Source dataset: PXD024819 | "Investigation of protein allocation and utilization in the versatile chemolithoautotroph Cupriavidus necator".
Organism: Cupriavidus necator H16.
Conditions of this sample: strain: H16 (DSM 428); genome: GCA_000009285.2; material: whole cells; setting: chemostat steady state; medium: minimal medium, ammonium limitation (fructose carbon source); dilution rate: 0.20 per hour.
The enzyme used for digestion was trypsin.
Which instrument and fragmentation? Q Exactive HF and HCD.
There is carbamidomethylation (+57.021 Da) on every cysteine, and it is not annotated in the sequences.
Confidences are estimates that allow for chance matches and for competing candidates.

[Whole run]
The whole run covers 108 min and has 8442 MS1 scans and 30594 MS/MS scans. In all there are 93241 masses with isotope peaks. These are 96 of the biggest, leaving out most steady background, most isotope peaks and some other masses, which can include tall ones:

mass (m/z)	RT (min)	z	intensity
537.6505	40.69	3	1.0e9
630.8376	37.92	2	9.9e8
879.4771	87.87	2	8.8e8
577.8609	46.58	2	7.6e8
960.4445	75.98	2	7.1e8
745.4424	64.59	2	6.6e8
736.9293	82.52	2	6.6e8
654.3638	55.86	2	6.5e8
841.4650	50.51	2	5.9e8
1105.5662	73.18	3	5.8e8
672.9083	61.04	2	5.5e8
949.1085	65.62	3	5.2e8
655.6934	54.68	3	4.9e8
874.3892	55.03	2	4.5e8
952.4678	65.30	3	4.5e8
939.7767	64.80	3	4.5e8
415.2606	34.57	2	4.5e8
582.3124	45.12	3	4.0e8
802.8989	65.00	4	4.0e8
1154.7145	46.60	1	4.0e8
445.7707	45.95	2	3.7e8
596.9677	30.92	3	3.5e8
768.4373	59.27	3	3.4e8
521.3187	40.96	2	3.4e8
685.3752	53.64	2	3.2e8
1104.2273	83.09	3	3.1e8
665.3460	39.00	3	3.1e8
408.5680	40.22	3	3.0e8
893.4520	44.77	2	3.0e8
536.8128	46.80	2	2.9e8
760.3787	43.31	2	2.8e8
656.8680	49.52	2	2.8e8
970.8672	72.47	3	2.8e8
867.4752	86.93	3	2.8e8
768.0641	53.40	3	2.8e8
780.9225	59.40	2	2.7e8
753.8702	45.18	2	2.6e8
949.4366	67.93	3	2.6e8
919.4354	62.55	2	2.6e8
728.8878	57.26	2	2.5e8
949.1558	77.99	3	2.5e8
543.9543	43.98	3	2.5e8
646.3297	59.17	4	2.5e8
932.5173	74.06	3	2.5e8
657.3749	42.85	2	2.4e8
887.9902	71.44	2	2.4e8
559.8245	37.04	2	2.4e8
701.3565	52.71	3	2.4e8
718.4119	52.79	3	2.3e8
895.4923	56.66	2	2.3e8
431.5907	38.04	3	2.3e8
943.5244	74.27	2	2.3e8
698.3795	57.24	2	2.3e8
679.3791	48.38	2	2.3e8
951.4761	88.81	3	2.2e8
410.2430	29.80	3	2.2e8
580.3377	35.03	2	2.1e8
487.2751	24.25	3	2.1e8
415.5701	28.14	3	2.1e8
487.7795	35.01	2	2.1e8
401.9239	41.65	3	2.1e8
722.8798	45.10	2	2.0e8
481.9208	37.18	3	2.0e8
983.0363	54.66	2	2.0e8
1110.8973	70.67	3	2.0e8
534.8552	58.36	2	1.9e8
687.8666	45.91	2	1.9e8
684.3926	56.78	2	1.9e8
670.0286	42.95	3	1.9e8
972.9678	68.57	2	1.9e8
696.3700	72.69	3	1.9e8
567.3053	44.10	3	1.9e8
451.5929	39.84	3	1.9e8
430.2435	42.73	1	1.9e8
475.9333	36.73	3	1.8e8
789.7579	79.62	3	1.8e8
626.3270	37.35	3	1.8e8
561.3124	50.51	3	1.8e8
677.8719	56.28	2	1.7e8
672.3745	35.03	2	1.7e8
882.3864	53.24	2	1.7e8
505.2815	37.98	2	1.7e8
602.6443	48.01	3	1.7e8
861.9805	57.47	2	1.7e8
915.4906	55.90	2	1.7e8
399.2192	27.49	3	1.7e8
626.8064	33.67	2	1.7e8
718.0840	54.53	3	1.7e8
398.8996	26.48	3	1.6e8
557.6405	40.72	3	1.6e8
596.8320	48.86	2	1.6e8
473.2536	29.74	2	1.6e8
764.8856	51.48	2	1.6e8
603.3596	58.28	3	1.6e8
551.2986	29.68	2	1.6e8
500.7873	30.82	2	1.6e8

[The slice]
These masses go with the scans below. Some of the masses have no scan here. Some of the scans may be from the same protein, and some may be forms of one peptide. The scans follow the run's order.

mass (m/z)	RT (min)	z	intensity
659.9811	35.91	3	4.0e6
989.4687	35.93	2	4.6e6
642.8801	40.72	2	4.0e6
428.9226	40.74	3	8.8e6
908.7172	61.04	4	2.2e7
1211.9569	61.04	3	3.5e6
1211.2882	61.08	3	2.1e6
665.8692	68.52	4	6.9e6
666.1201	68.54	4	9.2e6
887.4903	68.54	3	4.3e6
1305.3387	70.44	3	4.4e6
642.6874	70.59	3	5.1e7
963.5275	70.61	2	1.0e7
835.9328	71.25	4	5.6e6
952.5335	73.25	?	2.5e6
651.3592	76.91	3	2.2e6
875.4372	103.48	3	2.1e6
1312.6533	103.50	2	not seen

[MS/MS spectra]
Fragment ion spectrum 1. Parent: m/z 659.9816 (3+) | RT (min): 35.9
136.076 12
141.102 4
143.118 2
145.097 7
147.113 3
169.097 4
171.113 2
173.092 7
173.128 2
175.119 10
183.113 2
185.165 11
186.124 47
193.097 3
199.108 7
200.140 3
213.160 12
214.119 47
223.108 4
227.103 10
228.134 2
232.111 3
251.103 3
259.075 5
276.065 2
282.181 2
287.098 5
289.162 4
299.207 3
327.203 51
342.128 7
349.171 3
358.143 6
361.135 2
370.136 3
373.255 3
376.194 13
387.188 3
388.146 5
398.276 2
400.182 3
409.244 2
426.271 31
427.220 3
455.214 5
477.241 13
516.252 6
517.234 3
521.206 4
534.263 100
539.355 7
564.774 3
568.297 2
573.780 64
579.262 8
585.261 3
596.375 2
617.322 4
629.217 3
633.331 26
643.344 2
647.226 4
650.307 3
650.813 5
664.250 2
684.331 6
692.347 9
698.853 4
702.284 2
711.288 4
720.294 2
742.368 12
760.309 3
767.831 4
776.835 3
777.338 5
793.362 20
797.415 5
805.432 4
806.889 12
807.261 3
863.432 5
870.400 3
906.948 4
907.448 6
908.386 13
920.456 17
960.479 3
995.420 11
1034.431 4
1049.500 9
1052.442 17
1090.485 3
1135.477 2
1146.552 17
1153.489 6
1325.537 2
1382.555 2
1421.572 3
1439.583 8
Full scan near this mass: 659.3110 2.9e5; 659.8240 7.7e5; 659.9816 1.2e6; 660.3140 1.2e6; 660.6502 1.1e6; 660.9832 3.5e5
Best match: NVIVIGGGDTGSDCVGTSNR (prob. 99%)
Source protein: Glutamate synthase [NADPH] small chain (gltD, Q0K673)
Matched peaks: 143.118 int. IG-28 | 171.113 int. IG | 175.119 y1 | 185.165 int. VI-28 | 186.124 a2 | 213.160 int. VI | 214.119 b2 | 228.134 int. IGG | 276.065 int. DC | 287.098 int. GGGD | 289.162 y2 | 299.207 a3 | 327.203 b3 | 361.135 int. DTGS | 376.194 y3 | 398.276 a4 | 409.244 b4-17 | 426.271 b4 | 477.241 y4 | 516.252 y5-18 | 517.234 y5-17 | 534.263 y5 | 539.355 b5 | 596.375 b6 | 633.331 y6 | 711.288 y15-18^2 | 720.294 y15^2 | 767.831 y16-18^2 | 776.835 y16^2 | 777.338 y16^2 iso1 | 793.362 y7 | 908.386 y8 | 995.420 y9 | 1034.431 y10-18 | 1052.442 y10 | 1135.477 y11-18 | 1153.489 y11 | 1325.537 y13 | 1382.555 y14 | 1421.572 y15-18 | 1439.583 y15

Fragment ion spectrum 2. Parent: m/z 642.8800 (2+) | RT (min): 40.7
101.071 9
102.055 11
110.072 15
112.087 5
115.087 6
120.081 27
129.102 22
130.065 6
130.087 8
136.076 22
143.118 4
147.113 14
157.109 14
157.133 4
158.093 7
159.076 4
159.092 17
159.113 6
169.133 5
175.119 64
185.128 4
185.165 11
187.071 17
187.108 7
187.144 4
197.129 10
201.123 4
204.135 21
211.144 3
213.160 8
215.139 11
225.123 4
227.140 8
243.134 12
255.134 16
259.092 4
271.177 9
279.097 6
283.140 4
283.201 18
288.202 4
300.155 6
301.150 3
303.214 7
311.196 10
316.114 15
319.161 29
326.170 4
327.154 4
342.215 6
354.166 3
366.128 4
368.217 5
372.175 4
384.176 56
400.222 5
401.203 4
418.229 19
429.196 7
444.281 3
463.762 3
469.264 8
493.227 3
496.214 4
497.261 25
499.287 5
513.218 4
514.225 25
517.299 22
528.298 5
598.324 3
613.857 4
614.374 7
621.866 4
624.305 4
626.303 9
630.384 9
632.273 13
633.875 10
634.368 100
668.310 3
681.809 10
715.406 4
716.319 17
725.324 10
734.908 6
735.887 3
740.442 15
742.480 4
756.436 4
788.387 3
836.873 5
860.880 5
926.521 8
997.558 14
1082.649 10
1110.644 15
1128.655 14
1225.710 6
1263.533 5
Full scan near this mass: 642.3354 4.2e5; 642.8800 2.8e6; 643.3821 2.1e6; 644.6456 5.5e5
Best match: RGQSLVVWAIR (prob. 99%)
Source protein: Glutamate synthase [NADPH] small chain (gltD, Q0K673)
Matched peaks: 101.071 Q immonium | 112.087 R-17 immonium | 157.109 y1-18 | 158.093 y1-17 | 159.092 W immonium | 175.119 y1 | 271.177 y2-17 | 288.202 y2 | 342.215 y3-17 | 463.762 b8^2 | 499.287 b9^2 | 528.298 y4-17 | 633.875 p-18^2 | 634.368 p-17^2 | 740.442 b7 | 926.521 b8 | 997.558 b9 | 1082.649 a10 | 1110.644 b10 | 1128.655 y10

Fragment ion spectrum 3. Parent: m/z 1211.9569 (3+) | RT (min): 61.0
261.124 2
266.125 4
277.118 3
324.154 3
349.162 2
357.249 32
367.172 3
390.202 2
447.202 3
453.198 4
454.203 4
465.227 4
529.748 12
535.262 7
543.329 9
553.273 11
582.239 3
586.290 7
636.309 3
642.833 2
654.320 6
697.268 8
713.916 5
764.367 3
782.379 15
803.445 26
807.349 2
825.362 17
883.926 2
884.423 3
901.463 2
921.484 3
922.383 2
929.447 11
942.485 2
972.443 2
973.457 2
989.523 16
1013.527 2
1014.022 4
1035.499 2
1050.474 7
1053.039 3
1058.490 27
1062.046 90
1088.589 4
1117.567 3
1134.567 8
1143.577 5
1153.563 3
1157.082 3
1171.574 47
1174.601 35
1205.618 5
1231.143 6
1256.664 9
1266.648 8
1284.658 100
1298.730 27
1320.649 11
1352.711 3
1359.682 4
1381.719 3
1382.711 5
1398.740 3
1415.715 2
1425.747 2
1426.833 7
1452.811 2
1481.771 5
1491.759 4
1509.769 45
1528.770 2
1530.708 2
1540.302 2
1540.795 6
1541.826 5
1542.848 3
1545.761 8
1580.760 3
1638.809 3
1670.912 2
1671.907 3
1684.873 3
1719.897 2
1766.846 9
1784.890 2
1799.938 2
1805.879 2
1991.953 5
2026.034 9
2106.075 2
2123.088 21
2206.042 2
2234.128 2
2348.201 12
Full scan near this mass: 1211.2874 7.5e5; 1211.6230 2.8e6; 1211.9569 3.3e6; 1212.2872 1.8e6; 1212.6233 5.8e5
Best match: HGATSVTQFELLPQPPEEEDKPLVWPYWPIK selected as M+2 (prob. 99%)
Source protein: Glutamate synthase [NADPH] small chain (gltD, Q0K673)
Matched peaks: 261.124 int. PY | 266.125 b3 | 277.118 int. FE | 324.154 int. PPE | 349.162 b4-18 | 357.249 y3 | 367.172 b4 | 390.202 int. FEL | 447.202 int. WPY | 453.198 int. PPEE | 454.203 b5 | 465.227 b9^2 | 529.748 b10^2 | 535.262 b6-18 | 543.329 y4 | 553.273 b6 | 582.239 int. PPEEE | 586.290 b11^2 | 636.309 b7-18 | 642.833 b12^2 | 654.320 b7 | 697.268 int. PPEEED | 713.916 y11^2 | 764.367 b8-18 | 782.379 b8 | 803.445 y6 | 929.447 b9 | 989.523 y7 | 1013.527 y16^2 | 1014.022 y16^2 iso1 | 1053.039 y17-18^2 | 1058.490 b10 | 1062.046 y17^2 | 1088.589 y8 | 1117.567 y18-17^2 | 1143.577 a11 | 1153.563 b11-18 | 1171.574 b11 | 1174.601 y19^2 | 1205.618 p-17^3 | 1231.143 y20^2 | 1256.664 a12 | 1266.648 b12-18 | 1284.658 b12 | 1298.730 y10 | 1381.719 b13 | 1382.711 b13 iso1 | 1425.747 y23^2 | 1426.833 y11 | 1481.771 a14 | 1491.759 b14-18 | 1509.769 b14 | 1540.302 y25^2 | 1540.795 y25^2 iso1 | 1799.938 y14 | 2026.034 y16 | 2106.075 y17-17 | 2123.088 y17 | 2206.042 b20 | 2234.128 y18-17 | 2348.201 y19

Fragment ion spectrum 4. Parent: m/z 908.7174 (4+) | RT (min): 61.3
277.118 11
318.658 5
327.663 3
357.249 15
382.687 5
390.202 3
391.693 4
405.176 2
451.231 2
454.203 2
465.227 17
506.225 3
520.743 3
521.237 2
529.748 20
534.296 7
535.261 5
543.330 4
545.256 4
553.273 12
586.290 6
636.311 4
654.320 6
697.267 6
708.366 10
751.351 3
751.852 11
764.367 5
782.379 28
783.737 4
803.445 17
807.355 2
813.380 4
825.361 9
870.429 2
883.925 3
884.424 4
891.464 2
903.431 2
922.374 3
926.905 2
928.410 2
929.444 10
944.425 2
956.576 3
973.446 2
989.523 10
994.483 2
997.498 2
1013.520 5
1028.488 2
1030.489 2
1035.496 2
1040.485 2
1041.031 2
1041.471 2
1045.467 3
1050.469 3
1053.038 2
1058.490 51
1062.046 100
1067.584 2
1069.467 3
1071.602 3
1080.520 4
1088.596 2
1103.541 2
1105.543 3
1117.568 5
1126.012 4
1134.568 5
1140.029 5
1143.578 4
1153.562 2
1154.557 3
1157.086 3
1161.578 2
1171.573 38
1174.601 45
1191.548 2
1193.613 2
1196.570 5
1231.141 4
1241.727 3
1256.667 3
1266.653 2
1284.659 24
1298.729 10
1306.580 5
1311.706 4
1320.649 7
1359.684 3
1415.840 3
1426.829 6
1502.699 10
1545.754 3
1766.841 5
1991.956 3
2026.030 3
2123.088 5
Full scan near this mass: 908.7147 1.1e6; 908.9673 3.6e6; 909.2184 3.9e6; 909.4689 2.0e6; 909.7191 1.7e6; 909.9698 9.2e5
Best match: HGATSVTQFELLPQPPEEEDKPLVWPYWPIK (prob. 99%)
Source protein: Glutamate synthase [NADPH] small chain (gltD, Q0K673)
Matched peaks: 277.118 int. FE | 318.658 b7-18^2 | 327.663 b7^2 | 357.249 y3 | 382.687 b8-18^2 | 390.202 int. FEL | 391.693 b8^2 | 405.176 int. QFE | 454.203 b5 | 465.227 b9^2 | 506.225 int. TQFE | 520.743 b10-18^2 | 521.237 b10-17^2 | 529.748 b10^2 | 535.261 b6-18 | 543.330 y4 | 553.273 b6 | 586.290 b11^2 | 636.311 b7-18 | 654.320 b7 | 697.267 int. PPEEED | 708.366 y17^3 | 764.367 b8-18 | 782.379 b8 | 803.445 y6 | 891.464 y14-18^2 | 929.444 b9 | 989.523 y7 | 1013.520 y16^2 | 1030.489 a10 | 1040.485 b10-18 | 1041.471 b10-17 | 1053.038 y17-18^2 | 1058.490 b10 | 1062.046 y17^2 | 1088.596 y8 | 1117.568 y18-17^2 | 1143.578 a11 | 1153.562 b11-18 | 1154.557 b11-17 | 1171.573 b11 | 1174.601 y19^2 | 1231.141 y20^2 | 1256.667 a12 | 1266.653 b12-18 | 1284.659 b12 | 1298.729 y10 | 1426.829 y11 | 2026.030 y16 | 2123.088 y17

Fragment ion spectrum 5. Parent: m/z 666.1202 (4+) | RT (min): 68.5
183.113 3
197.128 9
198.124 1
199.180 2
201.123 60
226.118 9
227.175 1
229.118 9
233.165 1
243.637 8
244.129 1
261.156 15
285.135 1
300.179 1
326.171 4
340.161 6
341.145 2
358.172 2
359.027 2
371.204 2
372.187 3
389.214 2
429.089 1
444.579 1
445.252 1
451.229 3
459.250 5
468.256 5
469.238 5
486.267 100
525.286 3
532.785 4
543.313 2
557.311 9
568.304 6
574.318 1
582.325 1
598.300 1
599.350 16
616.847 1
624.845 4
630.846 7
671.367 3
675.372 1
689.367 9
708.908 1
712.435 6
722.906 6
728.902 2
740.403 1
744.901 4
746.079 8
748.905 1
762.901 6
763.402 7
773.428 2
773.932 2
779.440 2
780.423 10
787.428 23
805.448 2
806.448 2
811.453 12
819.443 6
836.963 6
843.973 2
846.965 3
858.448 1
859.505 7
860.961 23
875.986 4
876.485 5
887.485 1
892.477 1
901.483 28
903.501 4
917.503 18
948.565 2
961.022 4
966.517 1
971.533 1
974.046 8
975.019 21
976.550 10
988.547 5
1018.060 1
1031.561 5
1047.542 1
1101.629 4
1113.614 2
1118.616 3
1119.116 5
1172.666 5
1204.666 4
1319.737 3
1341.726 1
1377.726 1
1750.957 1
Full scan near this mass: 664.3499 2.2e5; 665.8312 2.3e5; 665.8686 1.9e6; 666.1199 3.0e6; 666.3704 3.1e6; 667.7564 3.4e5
Best match: DLPVPGRDLAGIHFALEFLIPQNK selected as M+1 (prob. 99%)
Source protein: Glutamate synthase [NADPH] small chain (gltD, Q0K673)
Matched peaks: 197.128 int. PV | 198.124 int. PQ-28 | 199.180 int. LI-28 | 201.123 a2 | 226.118 int. PQ | 227.175 int. LI | 229.118 b2 | 243.637 y4^2 | 244.129 y2-17 | 261.156 y2 | 285.135 int. HF | 300.179 y5^2 | 326.171 b3 | 340.161 int. PQN | 371.204 y3-18 | 372.187 y3-17 | 389.214 y3 | 468.256 y4-18 | 469.238 y4-17 | 486.267 y4 | 582.325 y5-17 | 599.350 y5 | 671.367 b13^2 | 712.435 y6 | 728.902 y12^2 | 744.901 b14^2 | 746.079 y20^3 | 780.423 b15^2 | 811.453 y22^3 | 836.963 b16^2 | 859.505 y7 | 887.485 p^3 | 892.477 b17-18^2 | 901.483 b17^2 | 975.019 b18^2 | 988.547 y8 | 1031.561 b19^2 | 1101.629 y9 | 1118.616 y20^2 | 1119.116 y20^2 iso1 | 1172.666 y10 | 1204.666 b12 | 1319.737 y11 | 1341.726 b13

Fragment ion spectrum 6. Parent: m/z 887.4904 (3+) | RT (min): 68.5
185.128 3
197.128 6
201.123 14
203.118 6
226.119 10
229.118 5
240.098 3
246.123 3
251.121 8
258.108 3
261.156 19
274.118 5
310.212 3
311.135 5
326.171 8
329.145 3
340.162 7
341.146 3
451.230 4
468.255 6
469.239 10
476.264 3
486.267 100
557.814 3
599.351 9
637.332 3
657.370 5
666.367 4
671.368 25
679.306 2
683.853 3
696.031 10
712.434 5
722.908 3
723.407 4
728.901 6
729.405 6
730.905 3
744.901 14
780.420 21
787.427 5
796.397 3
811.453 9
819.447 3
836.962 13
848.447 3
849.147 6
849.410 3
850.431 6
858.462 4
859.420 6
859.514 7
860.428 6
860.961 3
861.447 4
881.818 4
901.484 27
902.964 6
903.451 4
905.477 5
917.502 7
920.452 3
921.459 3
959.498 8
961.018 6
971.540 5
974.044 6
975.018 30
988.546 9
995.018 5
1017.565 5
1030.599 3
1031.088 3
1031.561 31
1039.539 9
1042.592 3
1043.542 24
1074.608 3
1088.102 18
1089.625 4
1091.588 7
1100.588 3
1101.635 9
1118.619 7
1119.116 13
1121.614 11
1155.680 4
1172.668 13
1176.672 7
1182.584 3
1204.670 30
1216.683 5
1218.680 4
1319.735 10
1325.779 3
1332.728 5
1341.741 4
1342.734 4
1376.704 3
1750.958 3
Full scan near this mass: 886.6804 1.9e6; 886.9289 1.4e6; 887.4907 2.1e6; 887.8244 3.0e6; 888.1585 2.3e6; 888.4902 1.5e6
Best match: DLPVPGRDLAGIHFALEFLIPQNK (prob. 99%)
Source protein: Glutamate synthase [NADPH] small chain (gltD, Q0K673)
Matched peaks: 185.128 int. LA | 197.128 int. PV | 201.123 a2 | 226.119 int. PQ | 229.118 b2 | 261.156 y2 | 310.212 int. LPV | 326.171 b3 | 340.162 int. PQN | 468.255 y4-18 | 469.239 y4-17 | 486.267 y4 | 599.351 y5 | 671.368 b13^2 | 712.434 y6 | 728.901 y12^2 | 729.405 y12^2 iso1 | 744.901 b14^2 | 780.420 b15^2 | 811.453 y22^3 | 836.962 b16^2 | 849.147 y23^3 | 881.818 p-17^3 | 901.484 b17^2 | 975.018 b18^2 | 988.546 y8 | 1031.561 b19^2 | 1088.102 b20^2 | 1091.588 b11 | 1101.635 y9 | 1118.619 y20^2 | 1119.116 y20^2 iso1 | 1172.668 y10 | 1176.672 a12 | 1204.670 b12 | 1216.683 y22^2 | 1319.735 y11

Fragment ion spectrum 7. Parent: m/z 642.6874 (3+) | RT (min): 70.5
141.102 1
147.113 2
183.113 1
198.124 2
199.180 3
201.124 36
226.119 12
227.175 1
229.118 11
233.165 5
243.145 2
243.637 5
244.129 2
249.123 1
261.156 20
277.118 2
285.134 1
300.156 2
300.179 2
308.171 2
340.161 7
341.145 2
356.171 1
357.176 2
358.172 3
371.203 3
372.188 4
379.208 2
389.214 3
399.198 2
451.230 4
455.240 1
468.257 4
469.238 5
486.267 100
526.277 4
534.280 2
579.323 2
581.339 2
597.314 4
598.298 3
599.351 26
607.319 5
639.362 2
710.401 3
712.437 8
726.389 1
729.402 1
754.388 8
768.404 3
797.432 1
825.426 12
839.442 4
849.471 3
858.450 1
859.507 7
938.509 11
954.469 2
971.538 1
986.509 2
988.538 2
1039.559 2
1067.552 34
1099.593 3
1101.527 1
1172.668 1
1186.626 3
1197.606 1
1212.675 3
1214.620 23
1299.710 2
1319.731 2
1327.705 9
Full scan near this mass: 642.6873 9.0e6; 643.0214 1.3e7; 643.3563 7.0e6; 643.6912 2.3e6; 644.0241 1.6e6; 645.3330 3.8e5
Relative to scan 6, the neutral mass is about 734.41 Da lighter. Recurring here: that scan's b2, y2, y4, y5, y6, y8, y10 and y11. Moved by the same mass, divided by the ion's charge: that scan's b11 to 357.176 (b4 here), b17^2 to 534.280 (b10^2 here), y22^2 to 849.471 (y15^2 here).
Best match: DLAGIHFALEFLIPQNK (prob. 99%)
Source protein: Glutamate synthase [NADPH] small chain (gltD, Q0K673)
Matched peaks: 147.113 y1 | 198.124 int. PQ-28 | 199.180 int. LI-28 | 201.124 a2 | 226.119 int. PQ | 227.175 int. LI | 229.118 b2 | 243.145 y2-18 | 243.637 y4^2 | 244.129 y2-17 | 249.123 int. EF-28 | 261.156 y2 | 277.118 int. EF | 285.134 int. HF | 300.156 b3 | 300.179 y5^2 | 308.171 int. GIH | 340.161 int. PQN | 356.171 int. HFA | 357.176 b4 | 371.203 y3-18 | 372.188 y3-17 | 379.208 int. AGIH | 389.214 y3 | 455.240 int. GIHF | 468.257 y4-18 | 469.238 y4-17 | 486.267 y4 | 534.280 b10^2 | 579.323 a6 | 599.351 y5 | 607.319 b6 | 712.437 y6 | 726.389 a7 | 754.388 b7 | 797.432 a8 | 825.426 b8 | 849.471 y15^2 | 859.507 y7 | 938.509 b9 | 988.538 y8 | 1039.559 a10 | 1067.552 b10 | 1172.668 y10 | 1186.626 a11 | 1214.620 b11 | 1299.710 a12 | 1319.731 y11 | 1327.705 b12

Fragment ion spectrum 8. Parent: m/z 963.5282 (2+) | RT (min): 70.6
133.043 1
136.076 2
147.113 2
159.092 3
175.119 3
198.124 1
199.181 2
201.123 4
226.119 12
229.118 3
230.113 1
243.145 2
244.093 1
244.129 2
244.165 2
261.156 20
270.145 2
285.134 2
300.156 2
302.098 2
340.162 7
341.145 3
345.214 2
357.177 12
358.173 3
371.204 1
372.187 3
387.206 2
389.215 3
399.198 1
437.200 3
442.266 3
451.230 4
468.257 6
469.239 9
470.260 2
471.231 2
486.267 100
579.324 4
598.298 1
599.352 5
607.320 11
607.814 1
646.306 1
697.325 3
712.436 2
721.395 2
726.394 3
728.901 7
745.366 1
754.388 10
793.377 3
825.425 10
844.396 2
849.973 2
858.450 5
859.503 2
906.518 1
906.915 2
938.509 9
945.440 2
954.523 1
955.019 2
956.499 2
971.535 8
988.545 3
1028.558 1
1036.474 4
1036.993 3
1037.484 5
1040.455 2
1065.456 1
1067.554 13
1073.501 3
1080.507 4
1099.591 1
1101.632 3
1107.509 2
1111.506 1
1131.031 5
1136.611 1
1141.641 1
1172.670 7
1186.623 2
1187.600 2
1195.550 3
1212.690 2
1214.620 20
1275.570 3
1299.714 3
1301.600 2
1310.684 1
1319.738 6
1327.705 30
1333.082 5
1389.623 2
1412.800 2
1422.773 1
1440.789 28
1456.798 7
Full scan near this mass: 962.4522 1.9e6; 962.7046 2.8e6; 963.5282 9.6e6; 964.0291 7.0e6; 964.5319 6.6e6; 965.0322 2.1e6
The same neutral mass as scan 7, in a different charge state and at about the same time. Shared peaks include scan 7's y3, y4, y5, y6, y7, y8, y10 and y11.
Best match: DLAGIHFALEFLIPQNK (prob. 99%)
Source protein: Glutamate synthase [NADPH] small chain (gltD, Q0K673)
Matched peaks: 147.113 y1 | 198.124 int. PQ-28 | 201.123 a2 | 226.119 int. PQ | 229.118 b2 | 243.145 y2-18 | 244.129 y2-17 | 261.156 y2 | 285.134 int. HF | 300.156 b3 | 340.162 int. PQN | 357.177 b4 | 371.204 y3-18 | 372.187 y3-17 | 389.215 y3 | 442.266 a5 | 468.257 y4-18 | 469.239 y4-17 | 470.260 b5 | 486.267 y4 | 579.324 a6 | 599.352 y5 | 607.320 b6 | 607.814 b11^2 | 712.436 y6 | 726.394 a7 | 728.901 y12^2 | 754.388 b7 | 825.425 b8 | 859.503 y7 | 938.509 b9 | 954.523 p-18^2 | 955.019 p-17^2 | 988.545 y8 | 1067.554 b10 | 1101.632 y9 | 1172.670 y10 | 1186.623 a11 | 1214.620 b11 | 1299.714 a12 | 1319.738 y11 | 1327.705 b12 | 1412.800 a13 | 1422.773 b13-18 | 1440.789 b13 | 1456.798 y12

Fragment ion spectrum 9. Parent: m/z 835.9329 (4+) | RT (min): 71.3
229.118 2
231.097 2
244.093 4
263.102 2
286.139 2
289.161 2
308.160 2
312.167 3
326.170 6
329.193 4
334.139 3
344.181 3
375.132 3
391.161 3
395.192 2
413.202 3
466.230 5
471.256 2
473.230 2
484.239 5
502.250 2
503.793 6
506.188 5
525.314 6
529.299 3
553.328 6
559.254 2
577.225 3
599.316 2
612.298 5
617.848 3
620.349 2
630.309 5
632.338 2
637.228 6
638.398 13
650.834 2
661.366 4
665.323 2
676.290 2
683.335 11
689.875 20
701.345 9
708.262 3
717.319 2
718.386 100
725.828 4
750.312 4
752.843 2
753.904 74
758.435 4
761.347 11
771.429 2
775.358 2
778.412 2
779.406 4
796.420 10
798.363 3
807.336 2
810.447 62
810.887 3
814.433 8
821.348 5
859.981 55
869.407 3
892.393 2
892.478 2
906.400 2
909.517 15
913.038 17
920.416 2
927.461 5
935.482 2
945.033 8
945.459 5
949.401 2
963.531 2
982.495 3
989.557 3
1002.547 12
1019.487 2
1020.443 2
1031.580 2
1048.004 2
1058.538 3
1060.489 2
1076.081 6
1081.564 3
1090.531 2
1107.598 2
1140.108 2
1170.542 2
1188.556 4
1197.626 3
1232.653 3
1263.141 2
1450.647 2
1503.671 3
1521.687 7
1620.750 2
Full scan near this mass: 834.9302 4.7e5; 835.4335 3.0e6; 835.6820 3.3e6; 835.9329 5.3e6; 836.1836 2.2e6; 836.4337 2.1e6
Best match: ETISAQALMDQFDAVVLAGGSEVPRDLPVPGR selected as M+2 (prob. 99%)
Source protein: Glutamate synthase [NADPH] small chain (gltD, Q0K673)
Matched peaks: 229.118 int. EV | 231.097 b2 | 244.093 int. DQ | 263.102 int. FD | 286.139 int. DAV | 312.167 y3-17 | 326.170 b3-18 | 329.193 y3 | 334.139 int. FDA | 344.181 b3 | 375.132 int. MDQ | 391.161 int. DQF | 413.202 b4-18 | 484.239 b5-18 | 502.250 b5 | 503.793 y9^2 | 506.188 int. DQFD | 525.314 y5 | 553.328 y10^2 | 612.298 b6-18 | 617.848 y11^2 | 630.309 b6 | 638.398 y6 | 661.366 y12^2 | 683.335 b7-18 | 689.875 y13^2 | 701.345 b7 | 718.386 y14^2 | 753.904 y15^2 | 796.420 b8-18 | 810.447 y16^2 | 814.433 b8 | 859.981 y17^2 | 927.461 b9-18 | 945.033 y19^2 | 989.557 y9-17 | 1002.547 y20^2 | 1060.489 b10 | 1076.081 y21^2 | 1140.108 y22^2 | 1170.542 b11-18 | 1188.556 b11 | 1197.626 y23^2 | 1263.141 y24^2 | 1450.647 b13 | 1503.671 b14-18 | 1521.687 b14 | 1620.750 b15

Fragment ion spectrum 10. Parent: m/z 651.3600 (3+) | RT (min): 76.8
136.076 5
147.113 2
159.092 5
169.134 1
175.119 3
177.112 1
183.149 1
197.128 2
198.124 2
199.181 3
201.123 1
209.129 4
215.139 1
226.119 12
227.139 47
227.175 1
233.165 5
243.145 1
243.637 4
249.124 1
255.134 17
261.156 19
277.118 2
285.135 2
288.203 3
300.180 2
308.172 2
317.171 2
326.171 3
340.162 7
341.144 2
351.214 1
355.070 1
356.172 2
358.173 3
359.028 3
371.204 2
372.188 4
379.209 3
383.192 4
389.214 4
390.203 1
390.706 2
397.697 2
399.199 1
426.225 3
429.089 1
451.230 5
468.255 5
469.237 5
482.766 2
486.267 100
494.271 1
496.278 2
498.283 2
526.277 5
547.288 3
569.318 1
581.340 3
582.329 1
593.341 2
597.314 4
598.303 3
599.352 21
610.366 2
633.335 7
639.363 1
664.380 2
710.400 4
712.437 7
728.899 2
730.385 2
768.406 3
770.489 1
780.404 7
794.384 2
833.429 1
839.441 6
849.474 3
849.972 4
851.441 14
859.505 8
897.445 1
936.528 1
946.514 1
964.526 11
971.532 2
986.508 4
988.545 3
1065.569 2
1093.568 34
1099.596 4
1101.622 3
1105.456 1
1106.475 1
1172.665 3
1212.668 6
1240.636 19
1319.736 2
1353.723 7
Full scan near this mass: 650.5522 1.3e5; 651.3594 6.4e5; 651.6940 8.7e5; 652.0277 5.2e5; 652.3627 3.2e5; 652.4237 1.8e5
Against scan 8, the neutral mass is about 26.02 Da heavier. Shared peaks include scan 8's y5, y6, y7, y8, y9, y10, y11 and y12^2. Shifted by that mass: that scan's b2 to 255.134, b3 to 326.171, b4 to 383.192, b5 to 496.278, b6 to 633.335.
Best match: [+26.0157]-DLAGIHFALEFLIPQNK (prob. 80%) / something else (prob. 20%)
Source protein: Glutamate synthase [NADPH] small chain (gltD, Q0K673), if the peptide is right
Matched peaks: 147.113 y1 | 198.124 int. PQ-28 | 199.181 int. LI-28 | 226.119 int. PQ | 227.139 a2 | 227.175 int. LI | 243.145 y2-18 | 243.637 y4^2 | 249.124 int. EF-28 | 255.134 b2 | 261.156 y2 | 277.118 int. EF | 285.135 int. HF | 300.180 y5^2 | 308.172 int. GIH | 317.171 b6^2 | 326.171 b3 | 340.162 int. PQN | 356.172 int. HFA | 371.204 y3-18 | 372.188 y3-17 | 379.209 int. AGIH | 383.192 b4 | 389.214 y3 | 390.203 int. LEF | 390.706 b7^2 | 426.225 b8^2 | 468.255 y4-18 | 469.237 y4-17 | 482.766 b9^2 | 486.267 y4 | 496.278 b5 | 547.288 b10^2 | 582.329 y5-17 | 599.352 y5 | 633.335 b6 | 712.437 y6 | 728.899 y12^2 | 780.404 b7 | 833.429 b8-18 | 849.474 y15^2 | 849.972 y15^2 iso1 | 851.441 b8 | 859.505 y7 | 936.528 a9 | 946.514 b9-18 | 964.526 b9 | 988.545 y8 | 1065.569 a10 | 1093.568 b10 | 1101.622 y9 | 1172.665 y10 | 1240.636 b11 | 1319.736 y11 | 1353.723 b12

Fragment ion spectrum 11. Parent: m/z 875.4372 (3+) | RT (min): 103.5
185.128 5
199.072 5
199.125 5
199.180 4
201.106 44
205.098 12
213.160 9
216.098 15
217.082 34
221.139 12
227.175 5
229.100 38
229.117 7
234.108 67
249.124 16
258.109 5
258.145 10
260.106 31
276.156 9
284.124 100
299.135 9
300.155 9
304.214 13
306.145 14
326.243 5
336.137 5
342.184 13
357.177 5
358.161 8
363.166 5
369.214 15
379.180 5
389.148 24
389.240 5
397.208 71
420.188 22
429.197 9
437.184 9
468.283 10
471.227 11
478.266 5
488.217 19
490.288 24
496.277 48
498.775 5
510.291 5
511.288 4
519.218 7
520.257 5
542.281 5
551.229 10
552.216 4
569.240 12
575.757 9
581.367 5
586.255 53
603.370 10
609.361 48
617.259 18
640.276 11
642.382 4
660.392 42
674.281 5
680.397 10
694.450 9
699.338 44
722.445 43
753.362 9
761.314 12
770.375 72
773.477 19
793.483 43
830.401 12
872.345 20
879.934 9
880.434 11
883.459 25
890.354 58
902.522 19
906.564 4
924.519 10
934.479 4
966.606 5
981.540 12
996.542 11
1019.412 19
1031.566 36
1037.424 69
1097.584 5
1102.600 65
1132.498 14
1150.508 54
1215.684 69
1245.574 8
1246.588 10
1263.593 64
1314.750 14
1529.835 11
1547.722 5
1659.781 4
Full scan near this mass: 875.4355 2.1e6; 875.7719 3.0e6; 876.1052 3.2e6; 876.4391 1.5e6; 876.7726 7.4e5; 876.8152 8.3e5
Best match: MQEVEGSEFILPADLVLLAMGFTN (prob. 99%)
Source protein: Glutamate synthase [NADPH] small chain (gltD, Q0K673)
Matched peaks: 216.098 y2-18 | 217.082 y2-17 | 234.108 y2 | 260.106 b2 | 284.124 int. PAD | 300.155 int. ADL | 306.145 int. GFT | 326.243 int. LVL | 336.137 int. MGF | 357.177 int. QEV | 358.161 int. EVE | 363.166 y3-18 | 389.148 b3 | 397.208 int. LPAD | 420.188 y4-18 | 437.184 int. MGFT | 488.217 b4 | 496.277 int. PADLV | 551.229 y5-18 | 552.216 y5-17 | 569.240 y5 | 609.361 int. PADLVL | 617.259 b5 | 640.276 y6 | 674.281 b6 | 753.362 y7 | 761.314 b7 | 872.345 b8-18 | 890.354 b8 | 1019.412 b9-18 | 1037.424 b9 | 1132.498 b10-18 | 1150.508 b10 | 1245.574 b11-18 | 1263.593 b11 | 1659.781 b15

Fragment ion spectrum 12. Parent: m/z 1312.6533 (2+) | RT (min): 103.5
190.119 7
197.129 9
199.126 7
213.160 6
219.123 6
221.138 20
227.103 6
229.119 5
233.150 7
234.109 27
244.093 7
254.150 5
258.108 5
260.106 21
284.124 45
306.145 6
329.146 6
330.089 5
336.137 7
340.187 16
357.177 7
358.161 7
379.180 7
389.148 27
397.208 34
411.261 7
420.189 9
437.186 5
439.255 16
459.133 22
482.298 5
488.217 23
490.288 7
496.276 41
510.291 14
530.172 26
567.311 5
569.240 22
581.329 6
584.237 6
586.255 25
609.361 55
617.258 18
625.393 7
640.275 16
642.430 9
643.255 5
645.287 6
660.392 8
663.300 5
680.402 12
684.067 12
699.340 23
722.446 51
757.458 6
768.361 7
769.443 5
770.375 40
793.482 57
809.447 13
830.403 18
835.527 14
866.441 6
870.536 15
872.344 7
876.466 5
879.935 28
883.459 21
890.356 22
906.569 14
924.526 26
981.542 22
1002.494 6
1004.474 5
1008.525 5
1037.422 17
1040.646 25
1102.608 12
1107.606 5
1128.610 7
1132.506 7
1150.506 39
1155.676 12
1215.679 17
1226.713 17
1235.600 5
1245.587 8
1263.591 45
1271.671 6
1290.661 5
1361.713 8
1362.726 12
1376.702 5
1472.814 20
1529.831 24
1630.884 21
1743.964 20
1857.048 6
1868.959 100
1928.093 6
The same neutral mass as scan 11, at another charge and at about the same time. Recurring here: scan 11's b5, b8, b9, b10, b11, y2, y5 and y6.
Best match: MQEVEGSEFILPADLVLLAMGFTN (prob. 99%)
Source protein: Glutamate synthase [NADPH] small chain (gltD, Q0K673)
Matched peaks: 234.109 y2 | 260.106 b2 | 284.124 int. PAD | 306.145 int. GFT | 336.137 int. MGF | 357.177 int. QEV | 358.161 int. EVE | 389.148 b3 | 397.208 int. LPAD | 420.189 y4-18 | 437.186 int. MGFT | 488.217 b4 | 496.276 int. PADLV | 569.240 y5 | 609.361 int. PADLVL | 617.258 b5 | 640.275 y6 | 866.441 y8 | 872.344 b8-18 | 890.356 b8 | 1037.422 b9 | 1132.506 b10-18 | 1150.506 b10 | 1235.600 a11 | 1245.587 b11-18 | 1263.591 b11 | 1361.713 y13 | 1362.726 y13 iso1

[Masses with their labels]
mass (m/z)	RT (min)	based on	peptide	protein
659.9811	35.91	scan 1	NVIVIGGGDTGSDCVGTSNR	gltD
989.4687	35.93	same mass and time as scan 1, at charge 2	NVIVIGGGDTGSDCVGTSNR	gltD
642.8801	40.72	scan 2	RGQSLVVWAIR	gltD
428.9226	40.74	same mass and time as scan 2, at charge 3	RGQSLVVWAIR	gltD
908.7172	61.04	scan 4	HGATSVTQFELLPQPPEEEDKPLVWPYWPIK	gltD
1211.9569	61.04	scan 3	HGATSVTQFELLPQPPEEEDKPLVWPYWPIK selected as M+2	gltD
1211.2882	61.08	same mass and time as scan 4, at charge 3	HGATSVTQFELLPQPPEEEDKPLVWPYWPIK	gltD
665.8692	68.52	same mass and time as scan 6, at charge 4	DLPVPGRDLAGIHFALEFLIPQNK	gltD
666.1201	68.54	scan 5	DLPVPGRDLAGIHFALEFLIPQNK selected as M+1	gltD
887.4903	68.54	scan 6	DLPVPGRDLAGIHFALEFLIPQNK	gltD
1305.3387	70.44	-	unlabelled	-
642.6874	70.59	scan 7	DLAGIHFALEFLIPQNK	gltD
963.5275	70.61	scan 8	DLAGIHFALEFLIPQNK	gltD
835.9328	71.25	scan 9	ETISAQALMDQFDAVVLAGGSEVPRDLPVPGR selected as M+2	gltD
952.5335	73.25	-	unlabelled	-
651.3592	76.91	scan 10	[+26.0157]-DLAGIHFALEFLIPQNK (uncertain)	gltD, if the peptide is right
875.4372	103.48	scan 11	MQEVEGSEFILPADLVLLAMGFTN	gltD
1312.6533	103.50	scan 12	MQEVEGSEFILPADLVLLAMGFTN	gltD

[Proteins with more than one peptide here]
- Scans 1, 2, 3, 4, 5, 6, 7, 8, 9, 11 and 12: 7 peptides of Glutamate synthase [NADPH] small chain (gltD, Q0K673). These scans cover residues 231-279, 295-345, 389-412 and 456-466 of its 487 residues. Scan 10 may belong here too.